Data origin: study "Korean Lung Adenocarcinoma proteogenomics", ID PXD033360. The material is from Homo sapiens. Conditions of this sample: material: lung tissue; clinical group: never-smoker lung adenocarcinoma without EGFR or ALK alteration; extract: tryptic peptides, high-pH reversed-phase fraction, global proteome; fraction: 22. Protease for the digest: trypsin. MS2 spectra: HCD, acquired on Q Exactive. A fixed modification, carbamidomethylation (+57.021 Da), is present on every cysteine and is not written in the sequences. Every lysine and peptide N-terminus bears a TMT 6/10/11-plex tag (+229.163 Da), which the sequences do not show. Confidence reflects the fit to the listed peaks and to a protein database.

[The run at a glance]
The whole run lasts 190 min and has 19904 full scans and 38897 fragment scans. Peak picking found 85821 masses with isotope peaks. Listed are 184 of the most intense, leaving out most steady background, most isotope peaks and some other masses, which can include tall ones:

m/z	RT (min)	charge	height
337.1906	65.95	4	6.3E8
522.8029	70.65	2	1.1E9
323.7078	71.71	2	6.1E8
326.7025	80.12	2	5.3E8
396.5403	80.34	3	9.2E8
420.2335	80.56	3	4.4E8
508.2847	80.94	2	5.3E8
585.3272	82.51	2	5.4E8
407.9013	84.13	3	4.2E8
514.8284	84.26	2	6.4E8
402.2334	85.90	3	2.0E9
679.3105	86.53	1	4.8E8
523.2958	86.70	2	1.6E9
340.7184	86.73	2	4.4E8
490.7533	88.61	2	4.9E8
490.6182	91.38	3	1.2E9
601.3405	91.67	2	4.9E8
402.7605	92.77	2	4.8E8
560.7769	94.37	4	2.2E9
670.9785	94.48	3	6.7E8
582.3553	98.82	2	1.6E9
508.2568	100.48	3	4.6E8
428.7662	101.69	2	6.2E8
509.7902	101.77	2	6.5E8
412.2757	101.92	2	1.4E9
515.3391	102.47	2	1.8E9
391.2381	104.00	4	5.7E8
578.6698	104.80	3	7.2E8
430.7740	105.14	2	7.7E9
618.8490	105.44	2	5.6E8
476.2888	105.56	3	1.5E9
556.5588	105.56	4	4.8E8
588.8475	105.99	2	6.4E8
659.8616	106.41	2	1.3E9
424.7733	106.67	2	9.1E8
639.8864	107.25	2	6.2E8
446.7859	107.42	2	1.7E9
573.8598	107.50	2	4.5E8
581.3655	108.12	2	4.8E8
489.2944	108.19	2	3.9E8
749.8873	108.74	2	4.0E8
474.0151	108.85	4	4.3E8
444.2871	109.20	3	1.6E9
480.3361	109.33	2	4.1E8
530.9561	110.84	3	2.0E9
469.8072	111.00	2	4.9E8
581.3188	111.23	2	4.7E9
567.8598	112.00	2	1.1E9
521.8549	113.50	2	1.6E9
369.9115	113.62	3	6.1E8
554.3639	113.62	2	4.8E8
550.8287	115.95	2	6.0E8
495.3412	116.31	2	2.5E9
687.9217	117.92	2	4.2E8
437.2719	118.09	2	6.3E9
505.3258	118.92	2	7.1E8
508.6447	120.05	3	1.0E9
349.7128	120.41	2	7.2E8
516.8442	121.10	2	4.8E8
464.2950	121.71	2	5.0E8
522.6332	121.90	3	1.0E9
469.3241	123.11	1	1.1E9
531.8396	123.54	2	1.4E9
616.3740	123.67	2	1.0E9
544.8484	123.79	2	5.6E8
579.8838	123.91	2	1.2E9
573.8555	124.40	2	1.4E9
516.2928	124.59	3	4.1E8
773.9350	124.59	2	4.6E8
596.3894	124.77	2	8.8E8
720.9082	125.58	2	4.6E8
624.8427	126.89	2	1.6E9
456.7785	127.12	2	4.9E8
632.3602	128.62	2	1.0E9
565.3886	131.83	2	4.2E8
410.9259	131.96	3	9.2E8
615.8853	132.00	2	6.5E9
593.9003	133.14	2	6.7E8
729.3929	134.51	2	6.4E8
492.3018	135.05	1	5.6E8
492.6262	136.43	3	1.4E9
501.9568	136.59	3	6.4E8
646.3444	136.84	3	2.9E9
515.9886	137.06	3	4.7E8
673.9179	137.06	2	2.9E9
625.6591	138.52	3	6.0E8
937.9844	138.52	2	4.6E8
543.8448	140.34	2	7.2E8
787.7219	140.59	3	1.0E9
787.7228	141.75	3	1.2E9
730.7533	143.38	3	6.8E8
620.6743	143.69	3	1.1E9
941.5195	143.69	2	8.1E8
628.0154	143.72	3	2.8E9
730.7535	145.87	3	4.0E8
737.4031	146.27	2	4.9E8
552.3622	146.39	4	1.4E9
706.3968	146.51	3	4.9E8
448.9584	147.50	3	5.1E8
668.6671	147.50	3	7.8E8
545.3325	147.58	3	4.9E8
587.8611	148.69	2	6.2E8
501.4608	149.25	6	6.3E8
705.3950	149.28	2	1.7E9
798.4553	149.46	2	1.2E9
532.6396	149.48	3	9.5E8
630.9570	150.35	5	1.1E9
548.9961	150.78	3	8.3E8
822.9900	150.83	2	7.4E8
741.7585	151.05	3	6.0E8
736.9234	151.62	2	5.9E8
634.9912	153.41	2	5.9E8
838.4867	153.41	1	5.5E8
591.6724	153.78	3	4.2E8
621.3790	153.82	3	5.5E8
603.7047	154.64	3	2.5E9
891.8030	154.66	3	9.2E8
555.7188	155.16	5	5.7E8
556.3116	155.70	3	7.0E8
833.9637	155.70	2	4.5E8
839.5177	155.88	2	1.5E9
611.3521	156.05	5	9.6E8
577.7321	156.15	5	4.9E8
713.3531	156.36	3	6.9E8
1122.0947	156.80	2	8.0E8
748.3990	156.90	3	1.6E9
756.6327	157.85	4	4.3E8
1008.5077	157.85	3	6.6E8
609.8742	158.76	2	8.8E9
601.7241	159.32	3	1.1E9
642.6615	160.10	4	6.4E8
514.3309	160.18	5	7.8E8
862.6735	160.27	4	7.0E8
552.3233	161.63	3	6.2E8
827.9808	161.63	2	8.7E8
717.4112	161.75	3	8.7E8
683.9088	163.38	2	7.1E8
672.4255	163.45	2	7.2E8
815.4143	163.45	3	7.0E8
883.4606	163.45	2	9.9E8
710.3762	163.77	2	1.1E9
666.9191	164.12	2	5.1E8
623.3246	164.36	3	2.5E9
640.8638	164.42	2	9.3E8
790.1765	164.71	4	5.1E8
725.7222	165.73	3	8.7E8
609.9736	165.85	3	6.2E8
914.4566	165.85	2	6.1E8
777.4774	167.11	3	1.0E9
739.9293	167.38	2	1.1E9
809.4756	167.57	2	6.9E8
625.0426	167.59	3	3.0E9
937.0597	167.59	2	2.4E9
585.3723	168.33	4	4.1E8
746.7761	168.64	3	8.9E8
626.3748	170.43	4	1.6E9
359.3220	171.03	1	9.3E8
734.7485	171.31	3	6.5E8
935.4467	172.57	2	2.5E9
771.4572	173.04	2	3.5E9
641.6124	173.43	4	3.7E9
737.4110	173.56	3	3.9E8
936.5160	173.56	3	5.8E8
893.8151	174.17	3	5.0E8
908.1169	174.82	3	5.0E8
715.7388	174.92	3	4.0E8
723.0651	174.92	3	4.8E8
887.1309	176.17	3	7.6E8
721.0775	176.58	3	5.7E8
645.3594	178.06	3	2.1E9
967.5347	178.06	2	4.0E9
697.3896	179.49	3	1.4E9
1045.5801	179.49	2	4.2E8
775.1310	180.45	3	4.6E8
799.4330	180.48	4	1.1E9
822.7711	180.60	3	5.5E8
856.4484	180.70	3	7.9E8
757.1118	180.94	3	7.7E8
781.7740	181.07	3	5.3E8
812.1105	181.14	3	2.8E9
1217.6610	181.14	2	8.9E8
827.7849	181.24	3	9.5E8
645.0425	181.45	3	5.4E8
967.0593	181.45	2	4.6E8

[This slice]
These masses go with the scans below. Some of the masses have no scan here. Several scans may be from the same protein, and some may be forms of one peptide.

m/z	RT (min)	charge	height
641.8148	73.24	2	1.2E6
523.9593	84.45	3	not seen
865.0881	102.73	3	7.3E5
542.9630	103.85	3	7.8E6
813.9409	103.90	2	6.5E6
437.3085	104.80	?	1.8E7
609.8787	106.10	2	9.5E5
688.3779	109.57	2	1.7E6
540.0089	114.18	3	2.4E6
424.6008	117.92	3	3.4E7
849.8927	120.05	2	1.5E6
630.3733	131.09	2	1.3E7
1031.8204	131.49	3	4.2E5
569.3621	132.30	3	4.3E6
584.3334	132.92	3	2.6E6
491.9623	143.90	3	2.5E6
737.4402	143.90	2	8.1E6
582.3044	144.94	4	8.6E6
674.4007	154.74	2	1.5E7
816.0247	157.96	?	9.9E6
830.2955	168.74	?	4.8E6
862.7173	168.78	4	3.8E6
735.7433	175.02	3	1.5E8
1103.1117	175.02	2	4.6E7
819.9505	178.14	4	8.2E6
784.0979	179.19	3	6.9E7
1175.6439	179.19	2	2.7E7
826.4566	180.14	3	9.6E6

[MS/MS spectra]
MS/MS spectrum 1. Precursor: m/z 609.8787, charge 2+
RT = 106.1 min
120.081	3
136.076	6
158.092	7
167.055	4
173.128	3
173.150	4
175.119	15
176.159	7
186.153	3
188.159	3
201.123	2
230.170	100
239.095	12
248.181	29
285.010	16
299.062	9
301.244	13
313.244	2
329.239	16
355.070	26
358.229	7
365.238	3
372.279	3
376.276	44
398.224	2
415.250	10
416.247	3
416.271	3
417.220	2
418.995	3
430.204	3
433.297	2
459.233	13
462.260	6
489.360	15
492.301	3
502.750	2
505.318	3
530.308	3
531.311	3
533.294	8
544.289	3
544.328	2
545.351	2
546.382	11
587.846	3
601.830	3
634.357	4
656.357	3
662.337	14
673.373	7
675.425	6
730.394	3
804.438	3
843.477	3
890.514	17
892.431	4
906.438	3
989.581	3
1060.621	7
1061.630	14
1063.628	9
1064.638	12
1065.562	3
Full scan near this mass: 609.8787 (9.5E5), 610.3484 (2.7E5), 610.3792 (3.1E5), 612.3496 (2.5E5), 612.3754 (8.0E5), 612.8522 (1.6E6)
Explained peaks:
* 230.17 = tag ion
* 301.24 = a1
* 329.24 = b1
* 376.28 = y1
* 416.27 = b2
* 489.36 = y2
* 544.33 = b3
* 546.38 = y3
* 673.37 = b4
* 675.43 = y4
* 730.39 = b5
* 843.48 = b6
* 890.51 = y6
Candidates, best first:
1. VSQEGLK [0.99]

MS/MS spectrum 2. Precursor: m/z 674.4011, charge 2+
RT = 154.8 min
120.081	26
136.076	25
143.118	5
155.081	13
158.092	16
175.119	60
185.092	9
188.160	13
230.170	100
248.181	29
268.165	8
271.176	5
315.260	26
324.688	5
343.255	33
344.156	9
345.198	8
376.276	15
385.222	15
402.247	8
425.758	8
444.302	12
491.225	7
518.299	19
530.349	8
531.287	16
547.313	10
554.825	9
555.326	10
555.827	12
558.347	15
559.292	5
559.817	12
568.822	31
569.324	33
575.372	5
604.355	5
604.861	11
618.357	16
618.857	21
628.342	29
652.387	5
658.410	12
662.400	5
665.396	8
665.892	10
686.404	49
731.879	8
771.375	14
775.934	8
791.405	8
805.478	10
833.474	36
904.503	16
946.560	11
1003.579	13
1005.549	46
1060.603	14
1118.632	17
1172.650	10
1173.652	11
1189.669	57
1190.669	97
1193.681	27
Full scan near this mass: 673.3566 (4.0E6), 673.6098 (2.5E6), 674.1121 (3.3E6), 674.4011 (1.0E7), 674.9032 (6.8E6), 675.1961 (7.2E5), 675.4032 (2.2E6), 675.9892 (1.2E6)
Explained peaks:
* 120.08 = immonium F
* 158.09 = y1-NH3
* 175.12 = y1
* 230.17 = tag ion
* 271.18 = y2-NH3
* 315.26 = a1
* 343.26 = b1
* 344.16 = TNQ internal
* 385.22 = y4-NH3
* 402.25 = y4
* 444.30 = b2
* 491.23 = TNQF internal
* 530.35 = a3
* 558.35 = b3
* 658.41 = a4
* 662.40 = y6
* 665.40 = precursor-H2O^2
* 665.89 = precursor-NH3^2
* 686.40 = b4
* 805.48 = a5
* 833.47 = b5
* 904.50 = y8
* 946.56 = b6
* 1003.58 = b7
* 1005.55 = y9
* 1060.60 = b8
Candidates, best first:
1. LTNQFLGGLR [0.99]

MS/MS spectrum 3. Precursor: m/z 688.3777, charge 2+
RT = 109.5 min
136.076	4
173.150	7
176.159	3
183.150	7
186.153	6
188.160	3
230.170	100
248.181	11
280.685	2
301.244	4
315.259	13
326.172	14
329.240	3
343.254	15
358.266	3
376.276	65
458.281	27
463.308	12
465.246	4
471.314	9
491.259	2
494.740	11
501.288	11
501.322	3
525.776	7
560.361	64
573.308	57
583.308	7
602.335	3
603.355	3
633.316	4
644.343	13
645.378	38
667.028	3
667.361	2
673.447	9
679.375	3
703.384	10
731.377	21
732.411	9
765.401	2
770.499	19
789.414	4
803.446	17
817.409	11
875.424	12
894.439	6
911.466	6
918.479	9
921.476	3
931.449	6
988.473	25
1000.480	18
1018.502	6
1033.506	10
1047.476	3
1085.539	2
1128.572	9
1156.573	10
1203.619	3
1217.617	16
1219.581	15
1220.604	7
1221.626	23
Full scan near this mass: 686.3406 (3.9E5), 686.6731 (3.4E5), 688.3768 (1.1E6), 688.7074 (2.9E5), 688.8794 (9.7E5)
Explained peaks:
* 230.17 = tag ion
* 315.26 = a1
* 343.25 = b1
* 358.27 = y1-H2O
* 376.28 = y1
* 458.28 = b2
* 573.31 = b3
* 644.34 = b4
* 645.38 = y4
* 679.38 = precursor-H2O^2
* 703.38 = a5
* 731.38 = b5
* 732.41 = y5
* 803.45 = y6
* 918.48 = y7
* 1000.48 = b8
* 1033.51 = y8
Candidates, best first:
1. LDDASPGDK [0.99]

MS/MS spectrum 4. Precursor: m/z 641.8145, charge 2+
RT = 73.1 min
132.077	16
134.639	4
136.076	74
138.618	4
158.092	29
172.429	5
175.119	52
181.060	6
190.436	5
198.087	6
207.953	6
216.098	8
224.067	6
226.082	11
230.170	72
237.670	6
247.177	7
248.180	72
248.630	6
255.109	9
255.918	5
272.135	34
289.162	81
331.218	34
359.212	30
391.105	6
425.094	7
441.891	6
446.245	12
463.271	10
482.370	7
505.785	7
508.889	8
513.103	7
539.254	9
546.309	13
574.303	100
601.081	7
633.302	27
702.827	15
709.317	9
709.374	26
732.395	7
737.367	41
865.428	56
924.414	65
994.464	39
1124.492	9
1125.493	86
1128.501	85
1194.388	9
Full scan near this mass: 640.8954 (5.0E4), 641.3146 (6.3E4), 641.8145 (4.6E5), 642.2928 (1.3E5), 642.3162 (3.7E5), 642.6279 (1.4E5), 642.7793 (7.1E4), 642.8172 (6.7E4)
Explained peaks:
* 136.08 = immonium Y
* 158.09 = y1-NH3
* 175.12 = y1
* 198.09 = SQ-H2O internal
* 216.10 = SQ internal
* 230.17 = tag ion
* 272.14 = y2-NH3
* 289.16 = y2
* 331.22 = a1
* 359.21 = b1
* 446.25 = b2
* 546.31 = a3
* 574.30 = b3
* 633.30 = precursor-NH3^2
* 709.32 = y5
* 709.37 = a4
* 737.37 = b4
* 865.43 = b5
* 924.41 = y7
* 994.46 = b6
Candidates, best first:
1. ESQYQENR [0.99]

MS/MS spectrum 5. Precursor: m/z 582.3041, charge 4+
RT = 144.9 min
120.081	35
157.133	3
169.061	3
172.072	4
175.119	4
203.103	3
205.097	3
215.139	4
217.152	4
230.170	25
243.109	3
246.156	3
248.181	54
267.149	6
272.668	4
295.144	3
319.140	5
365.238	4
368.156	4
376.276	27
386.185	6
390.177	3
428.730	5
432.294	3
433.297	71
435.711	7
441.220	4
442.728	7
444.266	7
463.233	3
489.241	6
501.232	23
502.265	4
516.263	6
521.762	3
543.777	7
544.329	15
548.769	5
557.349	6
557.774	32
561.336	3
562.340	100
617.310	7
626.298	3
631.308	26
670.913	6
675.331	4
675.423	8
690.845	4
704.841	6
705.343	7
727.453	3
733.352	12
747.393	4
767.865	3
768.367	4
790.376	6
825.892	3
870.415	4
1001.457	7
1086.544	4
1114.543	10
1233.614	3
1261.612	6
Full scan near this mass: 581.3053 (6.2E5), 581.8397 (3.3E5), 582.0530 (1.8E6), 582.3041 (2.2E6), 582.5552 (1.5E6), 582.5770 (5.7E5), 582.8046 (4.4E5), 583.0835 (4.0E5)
Explained peaks:
* 120.08 = immonium F
* 172.07 = GN internal
* 205.10 = FG internal
* 217.15 = y2^2
* 230.17 = tag ion
* 243.11 = GNA internal
* 267.15 = FF-CO internal
* 272.67 = y3-H2O^2
* 295.14 = FF internal
* 319.14 = FGN internal
* 376.28 = y1
* 390.18 = FGNA internal
* 433.30 = y2
* 435.71 = b6^2
* 501.23 = b7^2
* 544.33 = y3-H2O
* 548.77 = b8-H2O^2
* 557.77 = b8^2
* 562.34 = y3
* 631.31 = b9^2
* 675.42 = y4
* 704.84 = b10^2
* 705.34 = b10^2 isotope
* 733.35 = b11^2
* 790.38 = b12^2
* 825.89 = b13^2
* 870.42 = b6
* 1001.46 = b7
* 1086.54 = a8
* 1114.54 = b8
* 1233.61 = a9
* 1261.61 = b9
Candidates, best first:
1. TEHGSEMLFFGNAIEGK as its M+1 isotope [0.99]

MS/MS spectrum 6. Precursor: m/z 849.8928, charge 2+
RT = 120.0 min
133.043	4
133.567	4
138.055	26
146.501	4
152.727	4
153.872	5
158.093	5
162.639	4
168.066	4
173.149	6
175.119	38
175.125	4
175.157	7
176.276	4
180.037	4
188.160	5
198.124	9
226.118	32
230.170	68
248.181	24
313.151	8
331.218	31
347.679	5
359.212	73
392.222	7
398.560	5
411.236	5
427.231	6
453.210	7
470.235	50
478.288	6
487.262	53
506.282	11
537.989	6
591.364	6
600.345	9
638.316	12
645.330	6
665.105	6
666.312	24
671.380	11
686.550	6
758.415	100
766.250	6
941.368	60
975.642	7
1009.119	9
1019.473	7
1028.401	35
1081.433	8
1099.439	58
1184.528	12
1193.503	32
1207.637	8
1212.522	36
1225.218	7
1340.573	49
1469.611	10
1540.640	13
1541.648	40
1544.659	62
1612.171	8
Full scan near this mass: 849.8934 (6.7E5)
Explained peaks:
* 133.04 = immonium C(cam)
* 158.09 = y1-NH3
* 175.12 = y1
* 198.12 = PQ-CO internal
* 226.12 = PQ internal
* 230.17 = tag ion
* 313.15 = PQS internal
* 331.22 = a1
* 359.21 = b1
* 470.24 = y4-NH3
* 478.29 = a2
* 487.26 = y4
* 506.28 = b2
* 600.35 = y5
* 638.32 = a3
* 666.31 = b3
* 671.38 = y6
* 758.42 = y7
* 941.37 = b5
* 1028.40 = b6
* 1081.43 = b7-H2O
* 1099.44 = b7
* 1184.53 = a8
* 1193.50 = y10
* 1212.52 = b8
* 1340.57 = y11
Candidates, best first:
1. EFCCDSALPQSR [0.99]

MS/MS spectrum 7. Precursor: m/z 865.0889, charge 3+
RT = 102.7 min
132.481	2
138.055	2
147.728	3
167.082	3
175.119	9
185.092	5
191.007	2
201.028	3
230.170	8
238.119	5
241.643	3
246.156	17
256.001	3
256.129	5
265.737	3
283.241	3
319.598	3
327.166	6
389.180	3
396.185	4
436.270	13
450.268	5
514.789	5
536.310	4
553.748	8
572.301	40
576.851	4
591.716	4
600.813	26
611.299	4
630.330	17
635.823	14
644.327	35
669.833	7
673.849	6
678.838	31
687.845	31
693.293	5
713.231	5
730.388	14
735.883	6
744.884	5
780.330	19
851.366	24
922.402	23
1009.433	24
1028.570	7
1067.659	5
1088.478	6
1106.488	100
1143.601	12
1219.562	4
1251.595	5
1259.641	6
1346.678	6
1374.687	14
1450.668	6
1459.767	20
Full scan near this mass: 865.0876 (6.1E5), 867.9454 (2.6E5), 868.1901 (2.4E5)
Explained peaks:
* 167.08 = PS-H2O internal
* 175.12 = y1
* 185.09 = PS internal
* 230.17 = tag ion
* 238.12 = PSA-H2O internal
* 246.16 = y2
* 256.13 = PSA internal
* 327.17 = PSAA internal
* 450.27 = b6^2
* 514.79 = b7^2
* 553.75 = y11^2
* 572.30 = b8^2
* 600.81 = b9^2
* 635.82 = b10-NH3^2
* 644.33 = b10^2
* 678.84 = b11-H2O^2
* 687.85 = b11^2
* 693.29 = y6
* 780.33 = y7
* 851.37 = y8
* 922.40 = y9
* 1009.43 = y10
* 1028.57 = b7
* 1088.48 = y11-H2O
* 1106.49 = y11
* 1143.60 = b8
* 1219.56 = y12
* 1346.68 = a11
* 1374.69 = b11
* 1450.67 = y15
Candidates, best first:
1. RLNQSAEN(+0.98)GSSLPSAASSCAEAR [0.99]

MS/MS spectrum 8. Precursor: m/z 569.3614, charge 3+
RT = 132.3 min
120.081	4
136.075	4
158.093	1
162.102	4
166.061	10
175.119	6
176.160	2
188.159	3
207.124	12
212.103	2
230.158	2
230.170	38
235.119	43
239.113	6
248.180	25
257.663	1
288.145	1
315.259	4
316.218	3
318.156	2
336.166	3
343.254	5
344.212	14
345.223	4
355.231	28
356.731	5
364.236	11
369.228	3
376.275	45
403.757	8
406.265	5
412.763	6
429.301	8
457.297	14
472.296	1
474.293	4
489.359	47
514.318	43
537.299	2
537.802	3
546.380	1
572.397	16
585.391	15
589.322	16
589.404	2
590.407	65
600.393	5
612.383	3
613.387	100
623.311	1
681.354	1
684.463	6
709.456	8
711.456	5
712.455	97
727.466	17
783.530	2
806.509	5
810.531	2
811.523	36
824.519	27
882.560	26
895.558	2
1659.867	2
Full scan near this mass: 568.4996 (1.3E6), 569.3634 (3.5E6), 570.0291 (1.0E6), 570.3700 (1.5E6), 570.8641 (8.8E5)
Explained peaks:
* 207.12 = PH-CO internal
* 230.17 = tag ion
* 235.12 = PH internal
* 239.11 = HT internal
* 316.22 = a1
* 318.16 = PHT-H2O internal
* 336.17 = PHT internal
* 344.21 = b1
* 355.23 = y4-H2O^2
* 364.24 = y4^2
* 376.28 = y1
* 403.76 = y5-H2O^2
* 412.76 = y5^2
* 429.30 = a2
* 457.30 = b2
* 489.36 = y2
* 514.32 = b3
* 572.40 = y3-H2O
* 585.39 = a4
* 590.41 = y3
* 613.39 = b4
* 684.46 = a5
* 709.46 = y4-H2O
* 712.46 = b5
* 727.47 = y4
* 783.53 = a6
* 806.51 = y5-H2O
* 811.52 = b6
* 824.52 = y5
* 882.56 = b7
* 895.56 = y6
Candidates, best first:
1. NLGVVVAPHTLK [0.99]

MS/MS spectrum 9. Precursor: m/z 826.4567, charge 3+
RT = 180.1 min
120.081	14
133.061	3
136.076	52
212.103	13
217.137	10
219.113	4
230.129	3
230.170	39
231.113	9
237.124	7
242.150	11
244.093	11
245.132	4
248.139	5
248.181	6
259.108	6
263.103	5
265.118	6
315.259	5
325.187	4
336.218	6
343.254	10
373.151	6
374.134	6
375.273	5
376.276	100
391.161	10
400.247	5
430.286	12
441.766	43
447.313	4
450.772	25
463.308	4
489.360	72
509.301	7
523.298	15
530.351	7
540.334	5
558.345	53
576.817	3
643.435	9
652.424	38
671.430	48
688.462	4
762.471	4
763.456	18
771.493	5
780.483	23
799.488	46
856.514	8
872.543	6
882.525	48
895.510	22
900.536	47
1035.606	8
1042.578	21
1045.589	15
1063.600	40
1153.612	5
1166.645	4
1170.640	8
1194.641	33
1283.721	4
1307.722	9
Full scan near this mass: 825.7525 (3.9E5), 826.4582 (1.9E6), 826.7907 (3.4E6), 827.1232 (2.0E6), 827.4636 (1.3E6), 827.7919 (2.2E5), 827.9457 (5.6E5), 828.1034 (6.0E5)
Explained peaks:
* 120.08 = immonium F
* 136.08 = immonium Y
* 217.14 = MI-CO internal
* 230.17 = tag ion
* 237.12 = TY-CO internal
* 242.15 = QL internal
* 244.09 = DQ internal
* 245.13 = MI internal
* 263.10 = FD internal
* 265.12 = TY internal
* 315.26 = a1
* 343.25 = b1
* 376.28 = y1
* 391.16 = QFD internal
* 430.29 = b2
* 489.36 = y2
* 530.35 = a3
* 540.33 = b3-H2O
* 558.35 = b3
* 576.82 = y7-H2O^2
* 643.44 = a4
* 652.42 = y3
* 671.43 = b4
* 762.47 = y4-H2O
* 763.46 = y4-NH3
* 771.49 = a5
* 780.48 = y4
* 799.49 = b5
* 872.54 = a6
* 882.53 = b6-H2O
* 895.51 = y5
* 900.54 = b6
* 1035.61 = a7
* 1042.58 = y6
* 1045.59 = b7-H2O
* 1063.60 = b7
* 1153.61 = y7-NH3
* 1166.65 = a8
* 1170.64 = y7
* 1194.64 = b8
* 1283.72 = y8
* 1307.72 = b9
Candidates, best first:
1. LSQLQTYMIQFDQYIK [0.99]

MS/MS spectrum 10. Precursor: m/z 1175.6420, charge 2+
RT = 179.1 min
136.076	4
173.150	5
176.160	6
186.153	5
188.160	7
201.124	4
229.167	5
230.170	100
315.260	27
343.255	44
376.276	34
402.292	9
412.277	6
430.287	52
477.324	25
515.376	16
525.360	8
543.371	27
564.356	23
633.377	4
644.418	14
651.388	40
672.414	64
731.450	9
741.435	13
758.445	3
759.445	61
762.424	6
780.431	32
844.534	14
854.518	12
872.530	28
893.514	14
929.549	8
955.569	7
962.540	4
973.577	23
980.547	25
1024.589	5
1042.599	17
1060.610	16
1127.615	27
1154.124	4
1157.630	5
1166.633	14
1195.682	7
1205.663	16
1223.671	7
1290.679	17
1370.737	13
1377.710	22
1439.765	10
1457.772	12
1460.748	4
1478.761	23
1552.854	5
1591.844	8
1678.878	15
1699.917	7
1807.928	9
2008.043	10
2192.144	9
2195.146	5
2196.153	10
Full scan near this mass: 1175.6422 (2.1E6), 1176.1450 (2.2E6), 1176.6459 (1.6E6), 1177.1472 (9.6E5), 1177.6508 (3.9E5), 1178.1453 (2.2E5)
Explained peaks:
* 136.08 = immonium Y
* 201.12 = SL internal
* 230.17 = tag ion
* 315.26 = a1
* 343.26 = b1
* 376.28 = y1
* 402.29 = a2
* 412.28 = b2-H2O
* 430.29 = b2
* 477.32 = y2
* 515.38 = a3
* 525.36 = b3-H2O
* 543.37 = b3
* 564.36 = y3
* 633.38 = y4-H2O
* 644.42 = a4
* 651.39 = y4
* 672.41 = b4
* 731.45 = a5
* 741.44 = b5-H2O
* 759.45 = b5
* 762.42 = y5-H2O
* 780.43 = y5
* 844.53 = a6
* 854.52 = b6-H2O
* 872.53 = b6
* 893.51 = y6
* 955.57 = b7-H2O
* 962.54 = y7-H2O
* 973.58 = b7
* 980.55 = y7
* 1042.60 = b8-H2O
* 1060.61 = b8
* 1127.62 = y8
* 1166.63 = precursor-H2O^2
* 1195.68 = a9
* 1205.66 = b9-H2O
* 1223.67 = b9
* 1290.68 = y9
* 1370.74 = b10
* 1377.71 = y10
* 1439.77 = b11-H2O
* 1457.77 = b11
* 1460.75 = y11-H2O
* 1478.76 = y11
* 1552.85 = b12-H2O
* 1591.84 = y12
* 1678.88 = y13
* 1807.93 = y14
* 2008.04 = y16
Candidates, best first:
1. LSLESLTSYFSIESSTK [0.99]

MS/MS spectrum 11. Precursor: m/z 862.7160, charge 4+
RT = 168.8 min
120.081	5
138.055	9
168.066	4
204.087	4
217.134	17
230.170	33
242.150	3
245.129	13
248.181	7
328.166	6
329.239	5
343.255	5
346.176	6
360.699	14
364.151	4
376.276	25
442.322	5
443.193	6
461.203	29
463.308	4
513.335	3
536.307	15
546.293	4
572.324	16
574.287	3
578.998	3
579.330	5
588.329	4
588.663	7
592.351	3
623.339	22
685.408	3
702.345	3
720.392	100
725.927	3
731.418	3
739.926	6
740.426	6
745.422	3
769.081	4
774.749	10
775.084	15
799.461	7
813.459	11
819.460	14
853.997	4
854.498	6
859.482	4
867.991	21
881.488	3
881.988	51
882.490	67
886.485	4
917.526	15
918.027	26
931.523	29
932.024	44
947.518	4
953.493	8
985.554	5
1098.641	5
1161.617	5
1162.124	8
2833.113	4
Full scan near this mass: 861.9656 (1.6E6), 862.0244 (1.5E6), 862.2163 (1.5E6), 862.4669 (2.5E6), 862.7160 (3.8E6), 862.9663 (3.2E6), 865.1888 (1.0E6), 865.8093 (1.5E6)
Explained peaks:
* 120.08 = immonium F
* 230.17 = tag ion
* 328.17 = PTF-H2O internal
* 343.26 = b1
* 346.18 = PTF internal
* 360.70 = y4^2
* 364.15 = FTD internal
* 376.28 = y1
* 461.20 = PFTD internal
* 536.31 = y2
* 572.32 = b3
* 574.29 = PFTDL internal
* 623.34 = y3
* 685.41 = b4
* 702.35 = PFTDLQ internal
* 720.39 = y4
* 819.46 = y5
* 886.49 = b6
* 947.52 = y6
* 985.55 = b7
* 1098.64 = b8
Candidates, best first:
1. LNDLNSVLVM(+15.99)PTFHVPFTDLQVPSCK as its M+2 isotope [0.75]
2. LNDLNSVLVMP(+15.99)TFHVPFTDLQVPSCK as its M+2 isotope [0.10]
3. LNDLNSVLVMPTFHVP(+15.99)FTDLQVPSCK as its M+2 isotope [0.10]

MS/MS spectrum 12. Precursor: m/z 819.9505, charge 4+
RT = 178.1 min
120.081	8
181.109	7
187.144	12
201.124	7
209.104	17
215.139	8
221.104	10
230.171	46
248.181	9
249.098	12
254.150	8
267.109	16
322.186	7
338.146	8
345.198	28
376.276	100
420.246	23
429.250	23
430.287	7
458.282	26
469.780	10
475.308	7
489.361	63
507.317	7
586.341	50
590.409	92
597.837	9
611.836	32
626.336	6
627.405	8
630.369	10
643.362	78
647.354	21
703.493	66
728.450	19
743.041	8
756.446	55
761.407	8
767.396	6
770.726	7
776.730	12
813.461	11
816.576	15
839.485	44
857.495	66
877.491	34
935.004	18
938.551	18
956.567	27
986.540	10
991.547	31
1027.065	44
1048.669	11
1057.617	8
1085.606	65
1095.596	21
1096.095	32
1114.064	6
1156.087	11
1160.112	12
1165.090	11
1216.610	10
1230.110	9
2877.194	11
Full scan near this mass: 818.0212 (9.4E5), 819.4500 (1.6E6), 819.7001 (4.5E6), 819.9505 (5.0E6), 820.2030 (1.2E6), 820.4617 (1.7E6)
Explained peaks:
* 120.08 = immonium F
* 181.11 = HA-CO internal
* 187.14 = LT-CO internal
* 201.12 = TV internal
* 209.10 = HA internal
* 215.14 = LT internal
* 230.17 = tag ion
* 249.10 = EH-H2O internal
* 267.11 = EH internal
* 322.19 = HAI internal
* 338.15 = EHA internal
* 345.20 = b1
* 376.28 = y1
* 430.29 = a2
* 458.28 = b2
* 489.36 = y2
* 586.34 = b3
* 590.41 = y3
* 611.84 = b9^2
* 626.34 = b4-NH3
* 643.36 = b4
* 647.35 = b10^2
* 703.49 = y4
* 728.45 = a5
* 743.04 = b18^3
* 756.45 = b5
* 761.41 = b12^2
* 776.73 = b19^3
* 816.58 = y5
* 839.49 = b6-H2O
* 857.50 = b6
* 877.49 = y13^2
* 935.00 = y14^2
* 938.55 = b7-H2O
* 956.57 = b7
* 991.55 = y15^2
* 1027.07 = y16^2
* 1048.67 = y7
* 1057.62 = a8
* 1085.61 = b8
* 1095.60 = y17^2
* 1096.10 = y17^2 isotope
* 1114.06 = b18^2
* 1160.11 = y18^2
* 1230.11 = b20^2
Candidates, best first:
1. DLQGLTVEHAIDSFREGETMILTLK as its M+2 isotope [0.99]

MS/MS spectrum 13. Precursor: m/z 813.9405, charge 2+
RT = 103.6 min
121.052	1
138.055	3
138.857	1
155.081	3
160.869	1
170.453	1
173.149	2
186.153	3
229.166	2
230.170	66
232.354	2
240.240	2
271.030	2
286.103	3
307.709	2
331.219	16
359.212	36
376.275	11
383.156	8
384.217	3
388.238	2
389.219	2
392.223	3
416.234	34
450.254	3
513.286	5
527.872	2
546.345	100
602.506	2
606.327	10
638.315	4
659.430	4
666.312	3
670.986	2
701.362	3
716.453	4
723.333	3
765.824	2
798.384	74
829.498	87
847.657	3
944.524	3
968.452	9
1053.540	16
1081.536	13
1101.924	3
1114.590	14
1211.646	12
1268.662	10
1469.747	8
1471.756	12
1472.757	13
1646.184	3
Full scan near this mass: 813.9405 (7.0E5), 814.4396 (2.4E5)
Explained peaks:
* 155.08 = GP internal
* 230.17 = tag ion
* 286.10 = P(+15.99)GD internal
* 331.22 = a1
* 359.21 = b1
* 376.28 = y1
* 383.16 = PP(+15.99)GD internal
* 388.24 = a2
* 416.23 = b2
* 513.29 = b3
* 546.35 = y3
* 606.33 = y10^2
* 659.43 = y4
* 716.45 = y5
* 798.38 = b6
* 829.50 = y6
* 944.52 = y7
* 968.45 = b8
* 1053.54 = a9
* 1081.54 = b9
* 1114.59 = y9
* 1211.65 = y10
* 1268.66 = y11
Candidates, best first:
1. EGPP(+15.99)GDP(+15.99)GLP(+15.99)GK [0.75]

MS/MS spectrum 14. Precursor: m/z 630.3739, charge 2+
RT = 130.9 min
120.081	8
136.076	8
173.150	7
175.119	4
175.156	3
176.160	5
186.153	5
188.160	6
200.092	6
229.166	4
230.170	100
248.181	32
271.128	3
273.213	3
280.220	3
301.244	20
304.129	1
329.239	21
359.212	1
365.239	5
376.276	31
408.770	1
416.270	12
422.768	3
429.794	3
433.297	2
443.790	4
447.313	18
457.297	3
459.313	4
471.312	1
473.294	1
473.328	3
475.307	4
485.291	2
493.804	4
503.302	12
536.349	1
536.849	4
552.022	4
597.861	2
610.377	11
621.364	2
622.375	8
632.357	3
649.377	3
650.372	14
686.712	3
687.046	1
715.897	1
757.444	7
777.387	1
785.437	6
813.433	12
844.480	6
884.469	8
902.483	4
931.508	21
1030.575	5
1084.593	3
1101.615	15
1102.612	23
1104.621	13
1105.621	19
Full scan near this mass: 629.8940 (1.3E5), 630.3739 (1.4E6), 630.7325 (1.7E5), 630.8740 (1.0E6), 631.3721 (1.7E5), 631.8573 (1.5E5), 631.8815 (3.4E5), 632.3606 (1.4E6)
Explained peaks:
* 120.08 = immonium F
* 136.08 = immonium Y
* 230.17 = tag ion
* 301.24 = a1
* 329.24 = b1
* 376.28 = y1
* 416.27 = b2
* 447.31 = y2
* 475.31 = a3
* 485.29 = b3-H2O
* 503.30 = b3
* 610.38 = y3
* 621.36 = precursor-H2O^2
* 622.38 = a4
* 632.36 = b4-H2O
* 650.37 = b4
* 757.44 = y4
* 785.44 = a5
* 813.43 = b5
* 844.48 = y5
* 884.47 = b6
* 931.51 = y6
Candidates, best first:
1. VSSFYAK [0.99]

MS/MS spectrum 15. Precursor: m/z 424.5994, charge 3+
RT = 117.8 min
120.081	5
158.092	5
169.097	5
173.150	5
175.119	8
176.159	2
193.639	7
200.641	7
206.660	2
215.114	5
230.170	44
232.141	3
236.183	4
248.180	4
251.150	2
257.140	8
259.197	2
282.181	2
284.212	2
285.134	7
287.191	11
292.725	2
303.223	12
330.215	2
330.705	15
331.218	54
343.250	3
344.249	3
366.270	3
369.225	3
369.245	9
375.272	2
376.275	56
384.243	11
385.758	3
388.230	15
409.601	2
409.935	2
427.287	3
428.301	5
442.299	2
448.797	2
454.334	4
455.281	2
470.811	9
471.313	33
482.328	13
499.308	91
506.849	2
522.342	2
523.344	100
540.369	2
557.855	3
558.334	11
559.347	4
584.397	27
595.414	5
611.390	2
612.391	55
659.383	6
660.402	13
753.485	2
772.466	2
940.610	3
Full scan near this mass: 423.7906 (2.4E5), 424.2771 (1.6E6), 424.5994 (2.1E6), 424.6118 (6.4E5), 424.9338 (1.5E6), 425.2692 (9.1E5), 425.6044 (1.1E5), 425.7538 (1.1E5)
Explained peaks:
* 120.08 = immonium F
* 169.10 = PA internal
* 230.17 = tag ion
* 251.15 = LH internal
* 257.14 = HF-CO internal
* 282.18 = y5^3
* 285.13 = HF internal
* 303.22 = a1
* 330.71 = y3^2
* 331.22 = b1
* 376.28 = y1
* 471.31 = a3
* 499.31 = b3
* 523.34 = y2
* 584.40 = a4
* 612.39 = b4
* 660.40 = y3
Candidates, best first:
1. TPALHFK [0.95]
Probable second peptide in the scan: RLITGLGVGR/3 at m/z 424.28, with y1 175.12, y2 232.14, y4 388.23, y6 558.33, y7 659.38, y8 772.47, b7 940.61

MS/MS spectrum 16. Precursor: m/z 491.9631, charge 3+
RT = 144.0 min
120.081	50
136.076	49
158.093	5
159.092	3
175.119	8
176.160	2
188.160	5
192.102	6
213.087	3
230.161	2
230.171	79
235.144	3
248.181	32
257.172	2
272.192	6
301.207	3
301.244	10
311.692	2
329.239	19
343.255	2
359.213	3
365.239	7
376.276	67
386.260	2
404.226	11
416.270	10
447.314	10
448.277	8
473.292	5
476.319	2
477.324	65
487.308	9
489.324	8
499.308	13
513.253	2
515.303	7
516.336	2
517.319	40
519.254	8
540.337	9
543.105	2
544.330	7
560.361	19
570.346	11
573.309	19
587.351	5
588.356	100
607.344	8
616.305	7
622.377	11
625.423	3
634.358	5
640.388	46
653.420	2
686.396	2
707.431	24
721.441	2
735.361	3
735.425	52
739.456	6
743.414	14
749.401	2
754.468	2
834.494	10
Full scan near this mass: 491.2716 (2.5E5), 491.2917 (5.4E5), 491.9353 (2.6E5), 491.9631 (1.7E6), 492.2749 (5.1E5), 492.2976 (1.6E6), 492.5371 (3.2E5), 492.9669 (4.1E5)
Explained peaks:
* 120.08 = immonium F
* 136.08 = immonium Y
* 230.16 = y2-H2O^2
* 230.17 = tag ion
* 301.24 = a1
* 311.69 = y3-H2O^2
* 329.24 = b1
* 376.28 = y1
* 416.27 = b2
* 477.32 = y2
* 489.32 = a3
* 499.31 = b3-H2O
* 517.32 = b3
* 560.36 = a4
* 570.35 = b4-H2O
* 588.36 = b4
* 622.38 = y3-H2O
* 640.39 = y3
* 707.43 = a5
* 721.44 = y4-H2O
* 735.43 = b5
* 739.46 = y4
* 834.49 = b6
Candidates, best first:
1. VSTAFVYTK [0.99]

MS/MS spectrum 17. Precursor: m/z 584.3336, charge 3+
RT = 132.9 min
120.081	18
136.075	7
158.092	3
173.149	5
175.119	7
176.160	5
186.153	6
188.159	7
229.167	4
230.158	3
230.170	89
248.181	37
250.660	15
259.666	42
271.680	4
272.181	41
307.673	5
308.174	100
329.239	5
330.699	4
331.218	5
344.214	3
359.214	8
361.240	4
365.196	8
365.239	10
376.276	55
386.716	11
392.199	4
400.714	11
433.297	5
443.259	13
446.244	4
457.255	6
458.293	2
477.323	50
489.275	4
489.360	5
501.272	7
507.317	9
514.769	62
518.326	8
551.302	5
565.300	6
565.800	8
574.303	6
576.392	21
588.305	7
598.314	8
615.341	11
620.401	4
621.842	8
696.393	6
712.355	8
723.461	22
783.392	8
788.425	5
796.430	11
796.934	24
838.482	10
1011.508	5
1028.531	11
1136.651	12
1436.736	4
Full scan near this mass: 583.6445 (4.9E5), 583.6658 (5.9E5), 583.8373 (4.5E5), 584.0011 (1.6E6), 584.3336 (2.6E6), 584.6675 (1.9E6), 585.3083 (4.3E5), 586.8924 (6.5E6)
Explained peaks:
* 120.08 = immonium F
* 230.16 = y2-H2O^2
* 230.17 = tag ion
* 250.66 = b2^2
* 308.17 = b3^2
* 344.21 = b1
* 365.20 = b4^2
* 376.28 = y1
* 392.20 = b5-NH3^2
* 400.71 = b5^2
* 457.26 = b6^2
* 477.32 = y2
* 514.77 = b7^2
* 576.39 = y3
* 588.31 = b8^2
* 598.31 = b3-NH3
* 615.34 = b3
* 712.36 = b4-NH3
* 723.46 = y4
* 783.39 = b5-NH3
* 838.48 = y5
* 1011.51 = b7-NH3
* 1028.53 = b7
* 1136.65 = y8
Candidates, best first:
1. NRN(+0.98)NALDFVTK [0.99]

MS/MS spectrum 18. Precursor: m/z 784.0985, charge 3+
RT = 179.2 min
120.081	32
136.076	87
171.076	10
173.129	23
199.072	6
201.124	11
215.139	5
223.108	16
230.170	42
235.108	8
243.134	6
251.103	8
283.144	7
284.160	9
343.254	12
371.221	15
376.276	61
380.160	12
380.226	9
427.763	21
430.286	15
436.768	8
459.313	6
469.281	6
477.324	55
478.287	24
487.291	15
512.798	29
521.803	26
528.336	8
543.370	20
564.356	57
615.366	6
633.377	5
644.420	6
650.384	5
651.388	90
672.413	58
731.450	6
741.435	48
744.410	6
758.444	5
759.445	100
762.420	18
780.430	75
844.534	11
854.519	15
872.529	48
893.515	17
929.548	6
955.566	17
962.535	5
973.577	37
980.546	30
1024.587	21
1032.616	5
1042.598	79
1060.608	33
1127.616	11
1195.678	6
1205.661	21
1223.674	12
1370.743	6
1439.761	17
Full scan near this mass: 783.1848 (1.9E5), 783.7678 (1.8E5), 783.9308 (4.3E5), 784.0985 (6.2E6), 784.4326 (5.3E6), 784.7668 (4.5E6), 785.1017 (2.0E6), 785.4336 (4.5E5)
Same neutral mass as scan 10, in a different charge state and at about the same time. The peaks in common include scan 10's y1, y2, y3, y4, y5, y6, y7 and y8.
Explained peaks:
* 120.08 = immonium F
* 136.08 = immonium Y
* 173.13 = SL-CO internal
* 201.12 = SL internal
* 215.14 = LT internal
* 223.11 = SY-CO internal
* 230.17 = tag ion
* 235.11 = FS internal
* 243.13 = LE internal
* 251.10 = SY internal
* 343.25 = b1
* 376.28 = y1
* 430.29 = b2
* 459.31 = y2-H2O
* 477.32 = y2
* 543.37 = b3
* 564.36 = y3
* 633.38 = y4-H2O
* 644.42 = a4
* 651.39 = y4
* 672.41 = b4
* 731.45 = a5
* 741.44 = b5-H2O
* 759.45 = b5
* 762.42 = y5-H2O
* 780.43 = y5
* 844.53 = a6
* 854.52 = b6-H2O
* 872.53 = b6
* 893.52 = y6
* 955.57 = b7-H2O
* 962.54 = y7-H2O
* 973.58 = b7
* 980.55 = y7
* 1032.62 = a8
* 1042.60 = b8-H2O
* 1060.61 = b8
* 1127.62 = y8
* 1195.68 = a9
* 1205.66 = b9-H2O
* 1223.67 = b9
* 1370.74 = b10
* 1439.76 = b11-H2O
Candidates, best first:
1. LSLESLTSYFSIESSTK [0.99]

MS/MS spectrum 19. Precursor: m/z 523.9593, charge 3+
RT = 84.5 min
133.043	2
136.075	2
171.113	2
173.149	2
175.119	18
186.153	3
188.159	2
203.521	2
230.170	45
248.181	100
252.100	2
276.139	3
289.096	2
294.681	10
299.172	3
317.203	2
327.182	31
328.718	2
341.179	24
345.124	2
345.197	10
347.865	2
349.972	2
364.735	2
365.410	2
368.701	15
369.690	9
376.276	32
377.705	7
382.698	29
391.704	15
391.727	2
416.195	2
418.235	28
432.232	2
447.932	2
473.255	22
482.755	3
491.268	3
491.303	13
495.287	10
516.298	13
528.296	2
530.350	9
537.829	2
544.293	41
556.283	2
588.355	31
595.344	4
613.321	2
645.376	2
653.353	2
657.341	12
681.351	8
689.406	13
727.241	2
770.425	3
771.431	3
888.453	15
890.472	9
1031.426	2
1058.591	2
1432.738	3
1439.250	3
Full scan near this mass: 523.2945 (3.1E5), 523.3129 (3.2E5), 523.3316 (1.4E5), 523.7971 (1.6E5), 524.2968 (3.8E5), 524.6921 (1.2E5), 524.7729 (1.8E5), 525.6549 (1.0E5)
Explained peaks:
* 230.17 = tag ion
* 294.68 = y3^2
* 317.20 = a1
* 341.18 = b4^2
* 345.20 = b1
* 376.28 = y1
* 382.70 = b5-H2O^2
* 391.70 = b5^2
* 432.23 = b6-H2O^2
* 473.26 = b2
* 482.76 = b7-H2O^2
* 491.30 = y2
* 516.30 = a3
* 544.29 = b3
* 588.36 = y3
* 653.35 = a4
* 681.35 = b4
* 689.41 = y4
Candidates, best first:
1. DQAHTVTPDK [0.99]

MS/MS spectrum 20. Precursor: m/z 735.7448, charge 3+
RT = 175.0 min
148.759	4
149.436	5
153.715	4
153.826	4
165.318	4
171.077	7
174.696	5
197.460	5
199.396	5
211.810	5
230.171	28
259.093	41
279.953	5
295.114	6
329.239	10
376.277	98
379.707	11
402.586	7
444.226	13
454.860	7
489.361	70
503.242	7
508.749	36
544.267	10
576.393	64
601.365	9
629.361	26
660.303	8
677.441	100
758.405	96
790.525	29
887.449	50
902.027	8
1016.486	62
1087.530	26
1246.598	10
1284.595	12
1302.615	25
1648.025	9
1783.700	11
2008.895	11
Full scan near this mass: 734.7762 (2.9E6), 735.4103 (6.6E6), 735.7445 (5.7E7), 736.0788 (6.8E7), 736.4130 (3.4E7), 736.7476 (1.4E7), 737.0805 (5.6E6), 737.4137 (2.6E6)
Explained peaks:
* 230.17 = tag ion
* 259.09 = EE internal
* 329.24 = b1
* 376.28 = y1
* 489.36 = y2
* 576.39 = y3
* 601.37 = a3
* 629.36 = b3
* 677.44 = y4
* 758.41 = b4
* 790.53 = y5
* 887.45 = b5
* 1016.49 = b6
* 1087.53 = b7
* 1302.62 = b10
Candidates, best first:
1. VNWEEEAASGLLTSLK [0.99]

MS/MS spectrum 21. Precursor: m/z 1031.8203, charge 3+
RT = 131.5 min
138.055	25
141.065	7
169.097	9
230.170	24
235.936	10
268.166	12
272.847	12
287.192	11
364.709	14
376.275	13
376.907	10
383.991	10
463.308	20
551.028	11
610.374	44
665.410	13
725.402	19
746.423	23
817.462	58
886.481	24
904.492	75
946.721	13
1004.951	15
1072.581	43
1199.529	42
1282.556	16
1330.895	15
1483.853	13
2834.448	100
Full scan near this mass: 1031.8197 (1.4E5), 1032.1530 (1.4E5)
Explained peaks:
* 169.10 = PA internal
* 230.17 = tag ion
* 268.17 = PAV internal
* 287.19 = b1
* 376.28 = y1
* 463.31 = y2
* 610.37 = y3
* 725.40 = y4
* 746.42 = b6
* 817.46 = b7
* 886.48 = b8-H2O
* 904.49 = b8
* 1072.58 = b10
* 1199.53 = y8
* 1282.56 = y9-CH4SO
Candidates, best first:
1. GISTSAASPAVGTVGM(+15.99)DM(+15.99)DEDDDFSK [0.90]

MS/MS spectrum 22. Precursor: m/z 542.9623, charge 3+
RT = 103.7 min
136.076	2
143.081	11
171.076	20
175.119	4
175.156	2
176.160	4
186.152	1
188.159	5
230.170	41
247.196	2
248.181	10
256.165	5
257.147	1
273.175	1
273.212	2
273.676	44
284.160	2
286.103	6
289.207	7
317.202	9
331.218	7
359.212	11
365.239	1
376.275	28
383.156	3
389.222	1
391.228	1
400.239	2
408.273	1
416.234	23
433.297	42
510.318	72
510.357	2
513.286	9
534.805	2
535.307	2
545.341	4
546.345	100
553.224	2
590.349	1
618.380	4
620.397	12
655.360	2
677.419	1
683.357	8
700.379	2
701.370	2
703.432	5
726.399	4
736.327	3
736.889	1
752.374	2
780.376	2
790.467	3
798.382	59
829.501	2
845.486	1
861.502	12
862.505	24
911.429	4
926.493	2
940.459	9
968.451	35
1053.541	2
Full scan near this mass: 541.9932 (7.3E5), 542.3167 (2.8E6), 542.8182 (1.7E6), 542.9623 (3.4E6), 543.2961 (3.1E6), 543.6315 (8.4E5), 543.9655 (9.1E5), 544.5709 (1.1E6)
Explained peaks:
* 143.08 = P(+15.99)G-CO internal
* 171.08 = P(+15.99)G internal
* 230.17 = tag ion
* 273.68 = y3^2
* 284.16 = P(+15.99)GL internal
* 286.10 = P(+15.99)GD internal
* 331.22 = a1
* 359.21 = b1
* 376.28 = y1
* 383.16 = PP(+15.99)GD internal
* 416.23 = b2
* 433.30 = y2
* 513.29 = b3
* 546.35 = y3
* 553.22 = PP(+15.99)GDP(+15.99)G internal
* 655.36 = a5
* 683.36 = b5
* 780.38 = b6-H2O
* 798.38 = b6
* 829.50 = y6
* 911.43 = b7
* 940.46 = a8
* 968.45 = b8
Candidates, best first:
1. EGPP(+15.99)GDP(+15.99)GLP(+15.99)GK [0.75]

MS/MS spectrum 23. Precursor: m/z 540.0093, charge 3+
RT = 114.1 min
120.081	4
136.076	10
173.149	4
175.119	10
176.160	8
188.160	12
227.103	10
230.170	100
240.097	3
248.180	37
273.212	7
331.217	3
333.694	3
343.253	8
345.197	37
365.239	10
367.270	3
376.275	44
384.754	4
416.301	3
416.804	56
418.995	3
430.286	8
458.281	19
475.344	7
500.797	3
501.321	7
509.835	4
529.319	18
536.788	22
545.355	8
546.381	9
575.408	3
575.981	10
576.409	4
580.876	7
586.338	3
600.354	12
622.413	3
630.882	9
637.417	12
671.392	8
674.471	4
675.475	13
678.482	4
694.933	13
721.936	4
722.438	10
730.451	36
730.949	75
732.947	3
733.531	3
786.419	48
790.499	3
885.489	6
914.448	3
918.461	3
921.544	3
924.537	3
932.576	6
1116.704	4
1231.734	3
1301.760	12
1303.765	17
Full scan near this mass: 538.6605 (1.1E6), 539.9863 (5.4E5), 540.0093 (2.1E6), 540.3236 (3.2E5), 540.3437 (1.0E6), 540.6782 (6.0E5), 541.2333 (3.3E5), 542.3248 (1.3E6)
Explained peaks:
* 230.17 = tag ion
* 345.20 = b1
* 367.27 = y2^2
* 376.28 = y1
* 416.80 = y3^2
* 430.29 = a2
* 458.28 = b2
* 501.32 = a3
* 509.84 = y5^2
* 529.32 = b3
* 545.36 = y6^2
* 580.88 = y7^2
* 600.35 = b4
* 637.42 = y8^2
* 671.39 = b5
* 733.53 = y2
* 786.42 = b6
* 885.49 = b7
Candidates, best first:
1. DLAAADVKK [0.99]

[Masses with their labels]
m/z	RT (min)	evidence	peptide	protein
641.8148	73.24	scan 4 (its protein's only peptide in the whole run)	ESQYQENR	LRCH3 (rests on one peptide)
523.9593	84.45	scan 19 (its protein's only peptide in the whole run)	DQAHTVTPDK	BICRAL (rests on one peptide)
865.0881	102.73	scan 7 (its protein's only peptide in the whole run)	RLNQSAEN(+0.98)GSSLPSAASSCAEAR	AFG2A (rests on one peptide)
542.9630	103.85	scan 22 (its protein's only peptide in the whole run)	EGPP(+15.99)GDP(+15.99)GLP(+15.99)GK (uncertain)	COL21A1 (or a close relative), if the peptide is right (rests on one peptide)
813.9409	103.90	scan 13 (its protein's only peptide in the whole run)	EGPP(+15.99)GDP(+15.99)GLP(+15.99)GK (uncertain)	COL21A1 (or a close relative), if the peptide is right (rests on one peptide)
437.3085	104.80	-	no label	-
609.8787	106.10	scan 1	VSQEGLK	APOB
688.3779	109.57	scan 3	LDDASPGDK	APOB
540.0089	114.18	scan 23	DLAAADVKK	SYTL2
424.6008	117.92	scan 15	TPALHFK	APOB
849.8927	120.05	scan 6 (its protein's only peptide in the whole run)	EFCCDSALPQSR	MSH3 (rests on one peptide)
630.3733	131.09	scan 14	VSSFYAK	APOB
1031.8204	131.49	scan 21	GISTSAASPAVGTVGM(+15.99)DM(+15.99)DEDDDFSK	APOB
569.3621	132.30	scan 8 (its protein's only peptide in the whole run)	NLGVVVAPHTLK	MRPL9 (rests on one peptide)
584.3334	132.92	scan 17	NRN(+0.98)NALDFVTK	APOB
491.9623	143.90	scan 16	VSTAFVYTK	APOB
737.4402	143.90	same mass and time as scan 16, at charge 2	VSTAFVYTK	APOB
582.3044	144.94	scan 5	TEHGSEMLFFGNAIEGK as its M+1 isotope	APOB
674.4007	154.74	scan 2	LTNQFLGGLR	SYTL2
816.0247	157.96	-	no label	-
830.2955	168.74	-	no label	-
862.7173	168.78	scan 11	LNDLNSVLVM(+15.99)PTFHVPFTDLQVPSCK as its M+2 isotope (site uncertain)	APOB
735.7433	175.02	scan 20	VNWEEEAASGLLTSLK	APOB
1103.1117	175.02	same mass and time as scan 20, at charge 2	VNWEEEAASGLLTSLK	APOB
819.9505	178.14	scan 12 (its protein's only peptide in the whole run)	DLQGLTVEHAIDSFREGETMILTLK as its M+2 isotope	SART1 (rests on one peptide)
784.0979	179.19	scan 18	LSLESLTSYFSIESSTK	APOB
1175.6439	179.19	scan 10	LSLESLTSYFSIESSTK	APOB
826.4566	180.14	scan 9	LSQLQTYMIQFDQYIK	APOB

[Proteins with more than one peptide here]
- Scans 1, 3, 5, 9, 10, 11, 14, 15, 16, 17, 18, 20 and 21: 12 peptides of Apolipoprotein B-100 (APOB, P04114). These scans cover residues 549-557, 1318-1324, 1492-1498, 1731-1737, 2171-2186, 2837-2853, 3211-3221, 3481-3497, 3704-3712, 3737-3762, 3996-4021 and 4056-4071 of its 4563 residues.
- Scans 2 and 23: 2 peptides of Synaptotagmin-like protein 2 (SYTL2, Q9HCH5). These scans cover residues 654-662 and 872-881 of its 934 residues.